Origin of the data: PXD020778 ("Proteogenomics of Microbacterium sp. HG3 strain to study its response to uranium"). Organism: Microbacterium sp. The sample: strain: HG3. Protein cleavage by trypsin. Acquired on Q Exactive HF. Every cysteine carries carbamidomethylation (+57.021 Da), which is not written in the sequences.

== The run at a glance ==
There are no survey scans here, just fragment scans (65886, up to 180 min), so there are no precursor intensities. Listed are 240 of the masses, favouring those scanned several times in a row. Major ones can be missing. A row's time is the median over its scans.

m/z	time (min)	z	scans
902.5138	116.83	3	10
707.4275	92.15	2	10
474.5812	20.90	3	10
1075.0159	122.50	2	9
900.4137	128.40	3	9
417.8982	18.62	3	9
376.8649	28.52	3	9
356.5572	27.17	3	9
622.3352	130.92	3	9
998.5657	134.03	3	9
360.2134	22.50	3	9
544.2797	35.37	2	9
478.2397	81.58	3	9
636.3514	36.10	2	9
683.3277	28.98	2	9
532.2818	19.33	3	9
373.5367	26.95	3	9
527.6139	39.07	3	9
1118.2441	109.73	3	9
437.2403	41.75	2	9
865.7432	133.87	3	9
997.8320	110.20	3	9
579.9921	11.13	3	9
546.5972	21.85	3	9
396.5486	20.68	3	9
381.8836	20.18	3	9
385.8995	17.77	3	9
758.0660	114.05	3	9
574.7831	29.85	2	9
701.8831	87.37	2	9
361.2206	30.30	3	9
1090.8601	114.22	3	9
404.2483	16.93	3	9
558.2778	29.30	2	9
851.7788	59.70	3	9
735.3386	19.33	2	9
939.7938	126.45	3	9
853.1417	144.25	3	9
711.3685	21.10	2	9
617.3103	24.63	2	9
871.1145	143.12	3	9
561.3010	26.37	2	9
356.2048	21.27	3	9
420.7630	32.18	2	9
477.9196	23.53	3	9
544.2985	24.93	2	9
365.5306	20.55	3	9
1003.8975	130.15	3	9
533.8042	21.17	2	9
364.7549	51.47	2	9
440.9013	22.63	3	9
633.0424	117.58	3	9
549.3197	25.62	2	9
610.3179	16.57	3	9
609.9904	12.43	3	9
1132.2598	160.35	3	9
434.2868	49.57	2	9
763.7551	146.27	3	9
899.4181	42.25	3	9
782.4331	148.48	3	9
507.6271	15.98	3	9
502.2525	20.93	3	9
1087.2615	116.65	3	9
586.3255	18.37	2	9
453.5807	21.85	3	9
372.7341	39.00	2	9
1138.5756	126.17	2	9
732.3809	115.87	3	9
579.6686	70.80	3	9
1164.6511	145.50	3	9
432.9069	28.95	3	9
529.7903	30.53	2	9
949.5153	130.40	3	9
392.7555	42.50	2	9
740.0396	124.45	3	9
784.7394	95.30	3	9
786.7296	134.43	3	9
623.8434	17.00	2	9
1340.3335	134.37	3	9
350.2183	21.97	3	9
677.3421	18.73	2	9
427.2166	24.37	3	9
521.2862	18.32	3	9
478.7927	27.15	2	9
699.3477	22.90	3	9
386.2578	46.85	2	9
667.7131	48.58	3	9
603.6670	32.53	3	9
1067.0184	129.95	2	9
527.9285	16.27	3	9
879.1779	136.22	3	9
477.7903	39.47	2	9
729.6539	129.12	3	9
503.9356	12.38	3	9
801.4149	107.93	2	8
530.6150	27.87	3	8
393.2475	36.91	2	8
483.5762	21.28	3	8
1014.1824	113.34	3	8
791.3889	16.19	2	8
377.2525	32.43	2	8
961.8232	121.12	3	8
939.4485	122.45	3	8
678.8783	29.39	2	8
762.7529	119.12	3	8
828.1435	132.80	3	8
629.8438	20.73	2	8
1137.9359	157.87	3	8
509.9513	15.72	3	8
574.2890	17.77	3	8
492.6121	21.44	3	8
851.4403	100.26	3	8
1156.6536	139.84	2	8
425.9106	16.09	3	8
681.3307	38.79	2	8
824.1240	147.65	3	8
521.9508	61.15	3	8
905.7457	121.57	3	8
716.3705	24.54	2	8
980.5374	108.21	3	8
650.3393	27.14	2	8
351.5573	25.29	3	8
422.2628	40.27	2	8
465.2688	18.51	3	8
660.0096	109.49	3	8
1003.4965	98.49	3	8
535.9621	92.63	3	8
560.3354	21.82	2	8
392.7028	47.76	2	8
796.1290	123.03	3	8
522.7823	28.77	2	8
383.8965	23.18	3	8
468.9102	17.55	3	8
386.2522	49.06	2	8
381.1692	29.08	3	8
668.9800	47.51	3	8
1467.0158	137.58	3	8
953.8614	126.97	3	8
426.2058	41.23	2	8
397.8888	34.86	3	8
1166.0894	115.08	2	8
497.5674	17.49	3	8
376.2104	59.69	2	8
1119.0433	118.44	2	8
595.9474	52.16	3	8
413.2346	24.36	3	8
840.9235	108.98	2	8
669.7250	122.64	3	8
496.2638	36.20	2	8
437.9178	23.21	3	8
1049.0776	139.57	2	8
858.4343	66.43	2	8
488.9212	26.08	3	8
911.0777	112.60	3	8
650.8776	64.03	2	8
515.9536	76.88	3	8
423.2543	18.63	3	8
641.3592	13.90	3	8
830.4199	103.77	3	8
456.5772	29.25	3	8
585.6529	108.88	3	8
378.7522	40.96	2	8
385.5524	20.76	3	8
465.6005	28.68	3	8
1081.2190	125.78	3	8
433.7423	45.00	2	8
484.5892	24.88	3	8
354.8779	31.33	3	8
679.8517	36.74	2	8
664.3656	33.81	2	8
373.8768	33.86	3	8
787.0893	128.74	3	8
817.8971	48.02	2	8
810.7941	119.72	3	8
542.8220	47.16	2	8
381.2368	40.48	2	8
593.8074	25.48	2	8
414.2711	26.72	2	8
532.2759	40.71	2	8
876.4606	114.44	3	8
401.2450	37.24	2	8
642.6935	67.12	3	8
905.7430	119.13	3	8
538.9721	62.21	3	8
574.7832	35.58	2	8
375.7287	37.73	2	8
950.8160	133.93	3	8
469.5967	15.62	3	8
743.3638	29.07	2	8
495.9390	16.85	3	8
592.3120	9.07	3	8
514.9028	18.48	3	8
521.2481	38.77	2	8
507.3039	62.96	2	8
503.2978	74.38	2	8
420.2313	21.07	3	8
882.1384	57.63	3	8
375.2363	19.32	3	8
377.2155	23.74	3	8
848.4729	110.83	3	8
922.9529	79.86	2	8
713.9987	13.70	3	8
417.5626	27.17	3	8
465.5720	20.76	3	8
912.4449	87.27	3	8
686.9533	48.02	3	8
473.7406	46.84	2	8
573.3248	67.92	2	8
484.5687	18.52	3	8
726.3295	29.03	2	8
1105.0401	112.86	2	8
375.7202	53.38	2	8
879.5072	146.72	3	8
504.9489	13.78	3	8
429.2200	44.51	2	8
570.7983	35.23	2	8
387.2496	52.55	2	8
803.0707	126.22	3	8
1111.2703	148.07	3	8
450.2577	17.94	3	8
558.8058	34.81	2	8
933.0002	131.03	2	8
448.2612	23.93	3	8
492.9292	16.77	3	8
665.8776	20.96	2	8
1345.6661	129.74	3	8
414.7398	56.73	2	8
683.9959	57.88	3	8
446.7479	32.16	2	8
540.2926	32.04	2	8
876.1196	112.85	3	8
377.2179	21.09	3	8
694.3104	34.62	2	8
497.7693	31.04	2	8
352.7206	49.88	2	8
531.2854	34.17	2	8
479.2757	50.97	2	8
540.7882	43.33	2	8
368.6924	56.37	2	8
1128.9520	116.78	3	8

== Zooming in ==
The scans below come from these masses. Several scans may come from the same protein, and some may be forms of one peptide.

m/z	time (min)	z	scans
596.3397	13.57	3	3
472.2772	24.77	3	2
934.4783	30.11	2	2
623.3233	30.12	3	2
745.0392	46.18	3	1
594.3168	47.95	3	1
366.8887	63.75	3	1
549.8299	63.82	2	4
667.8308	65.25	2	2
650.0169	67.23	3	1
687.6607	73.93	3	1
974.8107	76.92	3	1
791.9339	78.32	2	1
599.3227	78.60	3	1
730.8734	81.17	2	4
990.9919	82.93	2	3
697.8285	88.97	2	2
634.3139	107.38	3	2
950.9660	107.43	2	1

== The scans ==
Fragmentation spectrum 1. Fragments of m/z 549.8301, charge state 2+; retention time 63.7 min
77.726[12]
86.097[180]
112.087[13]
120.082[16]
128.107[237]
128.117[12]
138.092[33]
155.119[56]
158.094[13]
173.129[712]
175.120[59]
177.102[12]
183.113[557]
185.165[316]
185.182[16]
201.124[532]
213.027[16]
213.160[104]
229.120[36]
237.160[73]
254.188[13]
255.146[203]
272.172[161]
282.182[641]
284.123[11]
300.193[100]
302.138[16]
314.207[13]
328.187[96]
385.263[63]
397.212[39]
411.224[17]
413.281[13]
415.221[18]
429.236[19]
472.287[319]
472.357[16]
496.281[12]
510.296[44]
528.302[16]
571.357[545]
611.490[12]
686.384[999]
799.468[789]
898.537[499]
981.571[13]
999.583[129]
Sequences that fit:
- VTVIDVSLPR, 99%
Explained peaks:
- L/I immonium, 86.097
- R-NH3 immonium, 112.087
- y1-NH3, 158.094
- a2, 173.129
- y1, 175.120
- b2-H2O, 183.113
- int(VI-CO), 185.165
- b2, 201.124
- int(VI), 213.160
- int(ID), 229.120
- y2-NH3, 255.146
- y2, 272.172
- b3-H2O, 282.182
- int(DVS-H2O), 284.123
- b3, 300.193
- int(DVS), 302.138
- int(TVI), 314.207
- int(VID), 328.187
- b4, 413.281
- int(IDVS), 415.221
- int(TVID), 429.236
- y4, 472.287
- b5-H2O, 510.296
- b5, 528.302
- y5, 571.357
- y6, 686.384
- y7, 799.468
- y8, 898.537
- y9-H2O, 981.571
- y9, 999.583

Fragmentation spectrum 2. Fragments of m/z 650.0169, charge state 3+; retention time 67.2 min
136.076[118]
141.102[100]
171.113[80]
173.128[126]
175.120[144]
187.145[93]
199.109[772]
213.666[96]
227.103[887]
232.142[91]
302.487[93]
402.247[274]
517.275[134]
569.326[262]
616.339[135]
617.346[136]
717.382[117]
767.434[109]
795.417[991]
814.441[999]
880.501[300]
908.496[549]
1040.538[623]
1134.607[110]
Sequences that fit:
- ARIPMPELPEPTVDAVGR, 99%
Explained peaks:
- int(AV), 171.113
- y1, 175.120
- int(PT), 199.109
- int(PE), 227.103
- y2, 232.142
- y4, 402.247
- y5, 517.275
- b5, 569.326
- y6, 616.339
- y7, 717.382
- b7, 795.417
- y8, 814.441
- b8, 908.496
- y10, 1040.538
- b10, 1134.607

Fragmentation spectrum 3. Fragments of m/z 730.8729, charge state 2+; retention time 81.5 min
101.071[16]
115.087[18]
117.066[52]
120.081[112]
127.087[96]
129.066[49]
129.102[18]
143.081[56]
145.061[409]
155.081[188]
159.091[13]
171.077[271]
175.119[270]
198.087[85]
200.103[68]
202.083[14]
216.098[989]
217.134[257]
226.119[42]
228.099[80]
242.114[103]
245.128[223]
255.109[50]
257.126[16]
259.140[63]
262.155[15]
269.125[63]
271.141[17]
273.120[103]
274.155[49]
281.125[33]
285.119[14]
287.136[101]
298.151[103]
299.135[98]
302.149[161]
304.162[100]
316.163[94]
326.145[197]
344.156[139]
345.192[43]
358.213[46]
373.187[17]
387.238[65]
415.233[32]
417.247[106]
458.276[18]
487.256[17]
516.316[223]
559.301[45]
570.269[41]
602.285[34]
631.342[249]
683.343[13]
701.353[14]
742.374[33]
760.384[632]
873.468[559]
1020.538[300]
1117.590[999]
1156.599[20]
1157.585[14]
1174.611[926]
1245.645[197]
Sequences that fit:
- SGAAGPFLEDVLER, 99%
Explained peaks:
- int(GA-CO), 101.071
- int(AA-CO), 115.087
- a2, 117.066
- F immonium, 120.081
- int(GP-CO), 127.087
- int(GA), 129.066
- int(AA), 143.081
- b2, 145.061
- int(GP), 155.081
- y1, 175.119
- b3-H2O, 198.087
- int(GAA), 200.103
- b3, 216.098
- int(PF-CO), 217.134
- int(AGP), 226.119
- int(PF), 245.128
- int(GAAG), 257.126
- a4, 259.140
- b4-H2O, 269.125
- b4, 287.136
- int(GPF), 302.149
- y2, 304.162
- a5, 316.163
- b5-H2O, 326.145
- b5, 344.156
- int(PFL), 358.213
- int(AGPF), 373.187
- int(GPFL), 415.233
- y3, 417.247
- int(PFLE), 487.256
- y4, 516.316
- y9++, 559.301
- b7-H2O, 570.269
- int(PFLED), 602.285
- y5, 631.342
- int(PFLEDV), 701.353
- y6-H2O, 742.374
- y6, 760.384
- y7, 873.468
- y8, 1020.538
- y9, 1117.590
- y10-H2O, 1156.599
- b12, 1157.585
- y10, 1174.611
- y11, 1245.645

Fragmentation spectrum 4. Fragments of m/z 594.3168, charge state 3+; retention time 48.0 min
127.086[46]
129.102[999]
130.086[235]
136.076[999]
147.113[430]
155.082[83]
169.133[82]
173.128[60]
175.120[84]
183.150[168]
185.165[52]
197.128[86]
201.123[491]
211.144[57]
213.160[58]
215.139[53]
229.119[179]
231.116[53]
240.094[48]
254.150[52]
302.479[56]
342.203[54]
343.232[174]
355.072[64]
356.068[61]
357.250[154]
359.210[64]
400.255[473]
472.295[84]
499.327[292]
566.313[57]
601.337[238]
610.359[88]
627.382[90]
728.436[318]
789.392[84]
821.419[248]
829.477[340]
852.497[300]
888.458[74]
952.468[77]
Sequences that fit:
- KMVIEYGMTTQVGPVK, 99%
Explained peaks:
- int(GP-CO), 127.086
- y1-H2O, 129.102
- y1-NH3, 130.086
- Y immonium, 136.076
- y1, 147.113
- int(GP), 155.082
- int(PV-CO), 169.133
- int(VI-CO), 185.165
- int(PV), 197.128
- int(VI), 213.160
- int(MV), 231.116
- int(VGP), 254.150
- int(VIE), 342.203
- y3, 343.232
- b3, 359.210
- y4, 400.255
- b4, 472.295
- y5, 499.327
- b5, 601.337
- y6-NH3, 610.359
- y6, 627.382
- y7, 728.436
- b7, 821.419
- y8, 829.477
- b8, 952.468

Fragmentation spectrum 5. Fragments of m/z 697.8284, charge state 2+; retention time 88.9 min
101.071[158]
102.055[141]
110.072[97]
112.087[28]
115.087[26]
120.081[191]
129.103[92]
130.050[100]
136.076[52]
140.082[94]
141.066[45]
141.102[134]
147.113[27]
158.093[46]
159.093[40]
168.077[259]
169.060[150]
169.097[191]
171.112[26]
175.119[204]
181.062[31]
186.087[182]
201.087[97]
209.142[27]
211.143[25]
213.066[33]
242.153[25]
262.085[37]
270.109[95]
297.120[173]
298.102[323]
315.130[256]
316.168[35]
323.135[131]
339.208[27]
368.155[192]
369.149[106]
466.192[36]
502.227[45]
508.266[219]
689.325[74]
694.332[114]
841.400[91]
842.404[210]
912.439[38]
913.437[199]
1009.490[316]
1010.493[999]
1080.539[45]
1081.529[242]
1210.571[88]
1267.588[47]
Sequences that fit:
- QGEAPAFADWFR, 99%
Explained peaks:
- a1, 101.071
- E immonium, 102.055
- R-NH3 immonium, 112.087
- F immonium, 120.081
- int(AP-CO), 141.102
- a2, 158.093
- W immonium, 159.093
- b2-H2O, 168.077
- b2-NH3, 169.060
- int(AP), 169.097
- y1, 175.119
- b2, 186.087
- int(EA), 201.087
- b3-H2O, 297.120
- b3-NH3, 298.102
- b3, 315.130
- int(PAF), 316.168
- b4-H2O, 368.155
- b5-NH3, 466.192
- int(PAFAD), 502.227
- y3, 508.266
- y5, 694.332
- y6, 841.400
- y7, 912.439
- y8, 1009.490

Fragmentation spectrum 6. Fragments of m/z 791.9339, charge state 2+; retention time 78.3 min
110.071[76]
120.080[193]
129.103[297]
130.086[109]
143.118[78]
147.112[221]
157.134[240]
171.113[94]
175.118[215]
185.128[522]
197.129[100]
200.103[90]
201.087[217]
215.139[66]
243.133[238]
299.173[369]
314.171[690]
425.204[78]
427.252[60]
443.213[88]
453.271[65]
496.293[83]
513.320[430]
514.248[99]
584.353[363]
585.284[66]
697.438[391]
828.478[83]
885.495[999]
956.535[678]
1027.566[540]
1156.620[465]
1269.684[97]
Sequences that fit:
- IAELEAAGMLAPAGIR, 99%
Explained peaks:
- int(GI-CO), 143.118
- a2, 157.134
- int(GI), 171.113
- y1, 175.118
- b2, 185.128
- int(AAG), 200.103
- int(AE), 201.087
- int(EL-CO), 215.139
- int(EL), 243.133
- b3, 314.171
- b4, 427.252
- int(AELE), 443.213
- y5-NH3, 496.293
- y5, 513.320
- y6, 584.353
- y7, 697.438
- y8, 828.478
- y9, 885.495
- y10, 956.535
- y11, 1027.566
- y12, 1156.620
- y13, 1269.684

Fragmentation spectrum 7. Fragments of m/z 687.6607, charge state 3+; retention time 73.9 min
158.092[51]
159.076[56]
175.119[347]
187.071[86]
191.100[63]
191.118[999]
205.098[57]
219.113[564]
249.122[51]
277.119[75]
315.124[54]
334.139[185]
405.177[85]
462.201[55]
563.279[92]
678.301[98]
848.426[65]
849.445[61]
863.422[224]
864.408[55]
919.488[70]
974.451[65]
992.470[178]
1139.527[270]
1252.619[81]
Sequences that fit:
- AFADAGFELFEGKDASTER, 98%
Explained peaks:
- y1-NH3, 158.092
- int(AS), 159.076
- y1, 175.119
- int(AD), 187.071
- a2, 191.118
- int(GF), 205.098
- b2, 219.113
- int(FE-CO), 249.122
- int(FE), 277.119
- int(FAD), 334.139
- b4, 405.177
- y5, 563.279
- y6, 678.301
- y8, 863.422
- y9-H2O, 974.451
- y9, 992.470
- y10, 1139.527
- y11, 1252.619

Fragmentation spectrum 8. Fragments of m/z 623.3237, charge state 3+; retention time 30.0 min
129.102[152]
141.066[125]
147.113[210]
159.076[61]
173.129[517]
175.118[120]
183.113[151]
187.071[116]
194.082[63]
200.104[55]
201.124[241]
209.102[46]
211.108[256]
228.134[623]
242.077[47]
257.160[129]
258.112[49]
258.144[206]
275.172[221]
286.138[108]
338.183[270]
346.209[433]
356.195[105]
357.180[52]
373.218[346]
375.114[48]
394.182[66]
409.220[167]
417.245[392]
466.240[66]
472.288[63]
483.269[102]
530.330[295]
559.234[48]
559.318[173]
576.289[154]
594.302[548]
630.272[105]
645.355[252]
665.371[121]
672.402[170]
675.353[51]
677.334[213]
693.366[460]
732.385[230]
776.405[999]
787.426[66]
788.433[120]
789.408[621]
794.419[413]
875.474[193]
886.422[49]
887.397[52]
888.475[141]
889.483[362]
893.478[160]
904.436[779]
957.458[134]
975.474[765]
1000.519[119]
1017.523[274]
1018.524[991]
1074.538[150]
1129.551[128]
Sequences that fit:
- SIHAGQVTVADGSDLAAQK, 99%
Explained peaks:
- y1-H2O, 129.102
- y1, 147.113
- int(AD-CO), 159.076
- a2, 173.129
- b2-H2O, 183.113
- int(AD), 187.071
- int(AQ), 200.104
- b2, 201.124
- int(HA), 209.102
- y2-H2O, 257.160
- y2-NH3, 258.144
- y2, 275.172
- int(VAD), 286.138
- b3, 338.183
- y3, 346.209
- int(AGQV), 356.195
- int(DGSD), 375.114
- int(HAGQ), 394.182
- b4, 409.220
- y4, 417.245
- b5, 466.240
- y5, 530.330
- b6-H2O, 576.289
- b6, 594.302
- y6, 645.355
- a7, 665.371
- b7-H2O, 675.353
- b7, 693.366
- y7, 732.385
- b8-H2O, 776.405
- y8, 789.408
- b8, 794.419
- b9-H2O, 875.474
- y9-H2O, 886.422
- b9, 893.478
- y9, 904.436
- y10-H2O, 957.458
- y10, 975.474
- y11, 1074.538
Probable second peptide in the scan: VQETDLSVPTR, charge 2, m/z 622.83; its peaks: y1 175.118, b2 228.134, y3 373.218, y4 472.288, y5 559.318, y6 672.402, y7 787.426, y8 888.475, y9 1017.523

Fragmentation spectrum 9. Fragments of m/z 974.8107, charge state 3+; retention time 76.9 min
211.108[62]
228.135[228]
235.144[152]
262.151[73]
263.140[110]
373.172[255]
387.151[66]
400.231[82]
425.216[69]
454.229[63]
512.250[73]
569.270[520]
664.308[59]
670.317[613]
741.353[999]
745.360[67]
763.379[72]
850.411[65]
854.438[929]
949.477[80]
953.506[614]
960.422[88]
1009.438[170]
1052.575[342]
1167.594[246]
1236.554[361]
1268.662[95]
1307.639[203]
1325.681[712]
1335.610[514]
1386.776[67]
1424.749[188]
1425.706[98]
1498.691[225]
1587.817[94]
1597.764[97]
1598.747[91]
Sequences that fit:
- LNPDHSVSVGDDVYVGTDVVLATGSYSR, 99%
Explained peaks:
- b2-NH3, 211.108
- b2, 228.135
- int(VY-CO), 235.144
- y2, 262.151
- int(VY), 263.140
- int(VGTD), 373.172
- int(VGDD), 387.151
- y3, 425.216
- y4, 512.250
- y5, 569.270
- b6, 664.308
- y6, 670.317
- y7, 741.353
- b7-H2O, 745.360
- b7, 763.379
- b8, 850.411
- y8, 854.438
- b9, 949.477
- y9, 953.506
- y10, 1052.575
- y11, 1167.594
- b12, 1236.554
- y12, 1268.662
- y13, 1325.681
- b13, 1335.610
- y14, 1424.749
- b14, 1498.691
- y15, 1587.817
- b15, 1597.764

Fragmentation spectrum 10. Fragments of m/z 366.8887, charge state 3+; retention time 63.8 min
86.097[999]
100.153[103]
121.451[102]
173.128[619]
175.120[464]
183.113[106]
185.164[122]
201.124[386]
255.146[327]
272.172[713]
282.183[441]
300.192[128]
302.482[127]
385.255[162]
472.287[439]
Same neutral mass as scan 1, in a different charge state and at about the same time. Recurring here: scan 1's b2, b3, y1, y2 and y4.
Sequences that fit:
- VTVIDVSLPR, 99%
Explained peaks:
- L/I immonium, 86.097
- a2, 173.128
- y1, 175.120
- b2-H2O, 183.113
- b2, 201.124
- y2-NH3, 255.146
- y2, 272.172
- b3-H2O, 282.183
- b3, 300.192
- y3, 385.255
- y4, 472.287

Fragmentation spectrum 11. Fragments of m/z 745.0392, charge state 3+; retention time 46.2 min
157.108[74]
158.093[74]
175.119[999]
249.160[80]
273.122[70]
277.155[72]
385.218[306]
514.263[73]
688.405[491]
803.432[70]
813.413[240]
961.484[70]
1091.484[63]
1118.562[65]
Sequences that fit:
- RLDELGESSRESADLLTADR, 90%
Explained peaks:
- y1-H2O, 157.108
- y1-NH3, 158.093
- y1, 175.119
- y2-NH3, 273.122
- b3, 385.218
- b4, 514.263
- y6, 688.405
- y7, 803.432
- b7, 813.413
- y9, 961.484

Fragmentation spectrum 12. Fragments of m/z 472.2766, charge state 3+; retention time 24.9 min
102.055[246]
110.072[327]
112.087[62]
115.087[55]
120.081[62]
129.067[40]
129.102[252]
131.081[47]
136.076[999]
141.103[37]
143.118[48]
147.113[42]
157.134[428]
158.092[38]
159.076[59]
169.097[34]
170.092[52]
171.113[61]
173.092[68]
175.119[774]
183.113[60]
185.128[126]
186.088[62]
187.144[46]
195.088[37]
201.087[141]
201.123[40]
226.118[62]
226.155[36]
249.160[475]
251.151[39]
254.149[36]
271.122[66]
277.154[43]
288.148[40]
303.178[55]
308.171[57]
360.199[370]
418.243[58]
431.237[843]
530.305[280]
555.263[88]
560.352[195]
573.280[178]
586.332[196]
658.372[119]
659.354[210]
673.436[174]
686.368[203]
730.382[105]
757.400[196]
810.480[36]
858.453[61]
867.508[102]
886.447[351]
Sequences that fit:
- LYGTLGHLASVKR, 95%
Explained peaks:
- H immonium, 110.072
- R-NH3 immonium, 112.087
- Y immonium, 136.076
- y1-NH3, 158.092
- y1, 175.119
- a2, 249.160
- b2, 277.154
- int(LGH), 308.171
- b5-H2O, 530.305
- y5, 560.352
- y6, 673.436
- y8, 867.508
Probable second peptide in the scan: MRPTSLAEVAGQR, charge 3, m/z 472.59; its peaks: b2 288.148, y2 303.178, y3 360.199, y4 431.237, b5 573.280, b6 686.368, y7 730.382, b7 757.400, b8 886.447

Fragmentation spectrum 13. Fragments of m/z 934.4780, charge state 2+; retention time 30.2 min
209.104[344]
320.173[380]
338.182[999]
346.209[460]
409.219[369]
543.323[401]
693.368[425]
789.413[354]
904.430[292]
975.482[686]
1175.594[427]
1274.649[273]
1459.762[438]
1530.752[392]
Same neutral mass as scan 8, at another charge and at about the same time. Recurring here: that scan's b3, b4, b7, y3, y8, y9 and y10.
Sequences that fit:
- SIHAGQVTVADGSDLAAQK, 90%
Explained peaks:
- int(HA), 209.104
- b3-H2O, 320.173
- b3, 338.182
- y3, 346.209
- b4, 409.219
- b7, 693.368
- y8, 789.413
- y9, 904.430
- y10, 975.482
- y12, 1175.594
- y13, 1274.649
- y15, 1459.762
- y16, 1530.752

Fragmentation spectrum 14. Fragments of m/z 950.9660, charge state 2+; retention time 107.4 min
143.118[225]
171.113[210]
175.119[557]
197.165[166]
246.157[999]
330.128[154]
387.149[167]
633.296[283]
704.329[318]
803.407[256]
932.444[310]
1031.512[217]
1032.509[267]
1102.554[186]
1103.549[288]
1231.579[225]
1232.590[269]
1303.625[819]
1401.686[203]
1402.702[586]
Sequences that fit:
- GIDDVVAEAVEVAGSGADAR, 99%
Explained peaks:
- a2, 143.118
- b2, 171.113
- y1, 175.119
- y2, 246.157
- int(DDV), 330.128
- y7, 633.296
- y8, 704.329
- y9, 803.407
- y10, 932.444
- y11, 1031.512
- y11 M+1, 1032.509
- y12, 1102.554
- y13, 1231.579
- y13 M+1, 1232.590
- y15, 1401.686

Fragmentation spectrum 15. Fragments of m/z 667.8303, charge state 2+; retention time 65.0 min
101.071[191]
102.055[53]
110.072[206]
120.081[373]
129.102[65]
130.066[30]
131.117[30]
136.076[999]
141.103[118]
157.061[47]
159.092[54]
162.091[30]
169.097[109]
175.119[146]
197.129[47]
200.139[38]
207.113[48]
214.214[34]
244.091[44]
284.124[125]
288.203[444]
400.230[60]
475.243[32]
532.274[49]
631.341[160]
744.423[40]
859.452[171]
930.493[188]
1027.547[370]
Sequences that fit:
- GSYPADIVEDIR, 99%
Explained peaks:
- E immonium, 102.055
- Y immonium, 136.076
- int(PA-CO), 141.103
- int(PA), 169.097
- y1, 175.119
- int(PAD), 284.124
- y2, 288.203
- y4, 532.274
- y5, 631.341
- y6, 744.423
- y7, 859.452
- y8, 930.493
- y9, 1027.547

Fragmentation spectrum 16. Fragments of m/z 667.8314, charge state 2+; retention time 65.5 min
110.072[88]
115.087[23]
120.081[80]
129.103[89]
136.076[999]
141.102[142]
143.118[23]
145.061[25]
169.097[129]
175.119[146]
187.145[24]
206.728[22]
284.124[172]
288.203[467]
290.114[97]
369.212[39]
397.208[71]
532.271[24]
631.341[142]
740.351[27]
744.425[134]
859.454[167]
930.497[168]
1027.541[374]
Same precursor as scan 15. Shared peaks include scan 15's y1, y2, y4, y5, y6, y7, y8 and y9.
Sequences that fit:
- GSYPADIVEDIR, 99%
Explained peaks:
- Y immonium, 136.076
- int(PA-CO), 141.102
- b2, 145.061
- int(PA), 169.097
- y1, 175.119
- int(PAD), 284.124
- y2, 288.203
- b3-H2O, 290.114
- int(PADI), 397.208
- y4, 532.271
- y5, 631.341
- y6, 744.425
- y7, 859.454
- y8, 930.497
- y9, 1027.541

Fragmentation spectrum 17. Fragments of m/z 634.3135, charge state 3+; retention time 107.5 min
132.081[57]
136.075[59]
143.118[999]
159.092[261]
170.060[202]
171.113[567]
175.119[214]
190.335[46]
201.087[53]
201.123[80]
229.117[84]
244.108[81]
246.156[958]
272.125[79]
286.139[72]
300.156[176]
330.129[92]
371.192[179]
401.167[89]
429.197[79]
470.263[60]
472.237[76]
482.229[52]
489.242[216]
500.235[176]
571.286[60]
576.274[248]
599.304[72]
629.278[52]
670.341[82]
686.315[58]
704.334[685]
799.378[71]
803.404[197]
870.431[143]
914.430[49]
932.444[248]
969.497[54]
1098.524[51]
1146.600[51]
The same neutral mass as scan 14, at another charge and at about the same time. Recurring here: that scan's b2, y1, y2, y8, y9 and y10.
Sequences that fit:
- GIDDVVAEAVEVAGSGADAR, 99%
Explained peaks:
- a2, 143.118
- b2, 171.113
- y1, 175.119
- int(AE), 201.087
- int(ID-CO), 201.123
- int(ID), 229.117
- y2, 246.156
- int(AEA), 272.125
- b3, 286.139
- int(VAE), 300.156
- int(DDV), 330.129
- int(VAEA), 371.192
- b4, 401.167
- int(DDVV), 429.197
- a5, 472.237
- b5-H2O, 482.229
- y5, 489.242
- b5, 500.235
- y6, 576.274
- b6, 599.304
- b7, 670.341
- y8, 704.334
- b8, 799.378
- y9, 803.404
- y10-H2O, 914.430
- y10, 932.444
- b10, 969.497
- b11, 1098.524

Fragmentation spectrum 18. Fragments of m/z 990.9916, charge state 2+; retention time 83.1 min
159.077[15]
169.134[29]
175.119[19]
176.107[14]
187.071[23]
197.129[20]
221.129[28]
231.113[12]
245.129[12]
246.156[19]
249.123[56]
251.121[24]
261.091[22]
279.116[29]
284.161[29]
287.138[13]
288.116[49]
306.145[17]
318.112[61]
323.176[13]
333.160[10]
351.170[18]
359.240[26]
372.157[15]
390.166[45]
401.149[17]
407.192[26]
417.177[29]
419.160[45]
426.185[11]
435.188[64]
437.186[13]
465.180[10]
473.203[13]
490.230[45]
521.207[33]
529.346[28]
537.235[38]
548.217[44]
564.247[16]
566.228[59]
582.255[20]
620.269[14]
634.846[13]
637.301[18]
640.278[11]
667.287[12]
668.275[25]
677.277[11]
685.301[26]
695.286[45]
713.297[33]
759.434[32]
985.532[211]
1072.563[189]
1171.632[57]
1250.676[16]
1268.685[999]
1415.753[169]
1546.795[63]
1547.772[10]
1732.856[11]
Sequences that fit:
- FTGEMFPVSPETEAVIAR, 99%
Explained peaks:
- int(TG), 159.077
- int(PV-CO), 169.134
- y1, 175.119
- int(GE), 187.071
- int(PV), 197.129
- a2, 221.129
- b2-H2O, 231.113
- int(FP), 245.129
- y2, 246.156
- b2, 249.123
- int(MF-CO), 251.121
- int(EM), 261.091
- int(MF), 279.116
- int(PVS), 284.161
- b3, 306.145
- int(GEM), 318.112
- y3, 359.240
- a4, 407.192
- b4-H2O, 417.177
- int(TGEM), 419.160
- b4, 435.188
- int(GEMF), 465.180
- y5, 529.346
- b5-H2O, 548.217
- b5, 566.228
- y12++, 634.846
- a6, 685.301
- b6-H2O, 695.286
- b6, 713.297
- y7, 759.434
- y9, 985.532
- y10, 1072.563
- y11, 1171.632
- y12-H2O, 1250.676
- y12, 1268.685
- y13, 1415.753
- y14, 1546.795
- y16, 1732.856

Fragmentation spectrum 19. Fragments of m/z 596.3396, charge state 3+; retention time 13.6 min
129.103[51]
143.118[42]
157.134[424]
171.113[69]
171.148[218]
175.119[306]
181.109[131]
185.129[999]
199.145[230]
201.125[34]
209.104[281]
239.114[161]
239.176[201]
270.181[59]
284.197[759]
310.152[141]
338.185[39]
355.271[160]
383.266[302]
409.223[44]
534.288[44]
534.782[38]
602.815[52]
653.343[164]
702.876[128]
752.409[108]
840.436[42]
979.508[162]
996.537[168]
Sequences that fit:
- LAVVVTHAPAGAANPSRR, 90%
Explained peaks:
- int(AV-CO), 143.118
- a2, 157.134
- int(AV), 171.113
- int(VV-CO), 171.148
- y1, 175.119
- int(HA-CO), 181.109
- b2, 185.129
- int(VV), 199.145
- int(VT), 201.125
- int(HA), 209.104
- int(TH), 239.114
- int(AVV), 270.181
- b3, 284.197
- int(THA), 310.152
- int(VTH), 338.185
- a4, 355.271
- b4, 383.266
- int(VTHA), 409.223
- y11++, 534.288
- y12++, 602.815
- y13++, 653.343
- y14++, 702.876
- y15++, 752.409
- y10-NH3, 979.508
- y10, 996.537

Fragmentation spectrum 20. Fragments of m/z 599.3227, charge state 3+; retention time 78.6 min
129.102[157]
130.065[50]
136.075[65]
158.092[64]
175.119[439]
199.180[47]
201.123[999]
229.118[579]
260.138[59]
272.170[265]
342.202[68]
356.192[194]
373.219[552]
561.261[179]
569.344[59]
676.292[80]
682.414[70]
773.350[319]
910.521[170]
Sequences that fit:
- DLILGRLELPDEQER, 99%
Explained peaks:
- y1-NH3, 158.092
- y1, 175.119
- a2, 201.123
- b2, 229.118
- b3, 342.202
- y4, 561.261
- y5, 676.292
- y6, 773.350

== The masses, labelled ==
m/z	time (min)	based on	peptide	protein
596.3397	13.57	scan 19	LAVVVTHAPAGAANPSRR	-
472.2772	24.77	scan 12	LYGTLGHLASVKR	miaB
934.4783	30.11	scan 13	SIHAGQVTVADGSDLAAQK	-
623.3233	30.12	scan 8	SIHAGQVTVADGSDLAAQK	-
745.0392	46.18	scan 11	RLDELGESSRESADLLTADR	-
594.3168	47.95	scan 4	KMVIEYGMTTQVGPVK	-
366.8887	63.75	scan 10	VTVIDVSLPR	-
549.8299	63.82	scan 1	VTVIDVSLPR	-
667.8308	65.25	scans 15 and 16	GSYPADIVEDIR	-
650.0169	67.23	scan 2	ARIPMPELPEPTVDAVGR	-
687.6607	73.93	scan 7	AFADAGFELFEGKDASTER	-
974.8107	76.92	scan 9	LNPDHSVSVGDDVYVGTDVVLATGSYSR	-
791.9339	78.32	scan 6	IAELEAAGMLAPAGIR	-
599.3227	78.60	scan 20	DLILGRLELPDEQER	-
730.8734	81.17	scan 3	SGAAGPFLEDVLER	M18 family aminopeptidase (A0ACD4B407)
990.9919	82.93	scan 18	FTGEMFPVSPETEAVIAR	-
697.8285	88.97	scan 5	QGEAPAFADWFR	-
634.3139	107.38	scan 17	GIDDVVAEAVEVAGSGADAR	-
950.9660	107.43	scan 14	GIDDVVAEAVEVAGSGADAR	-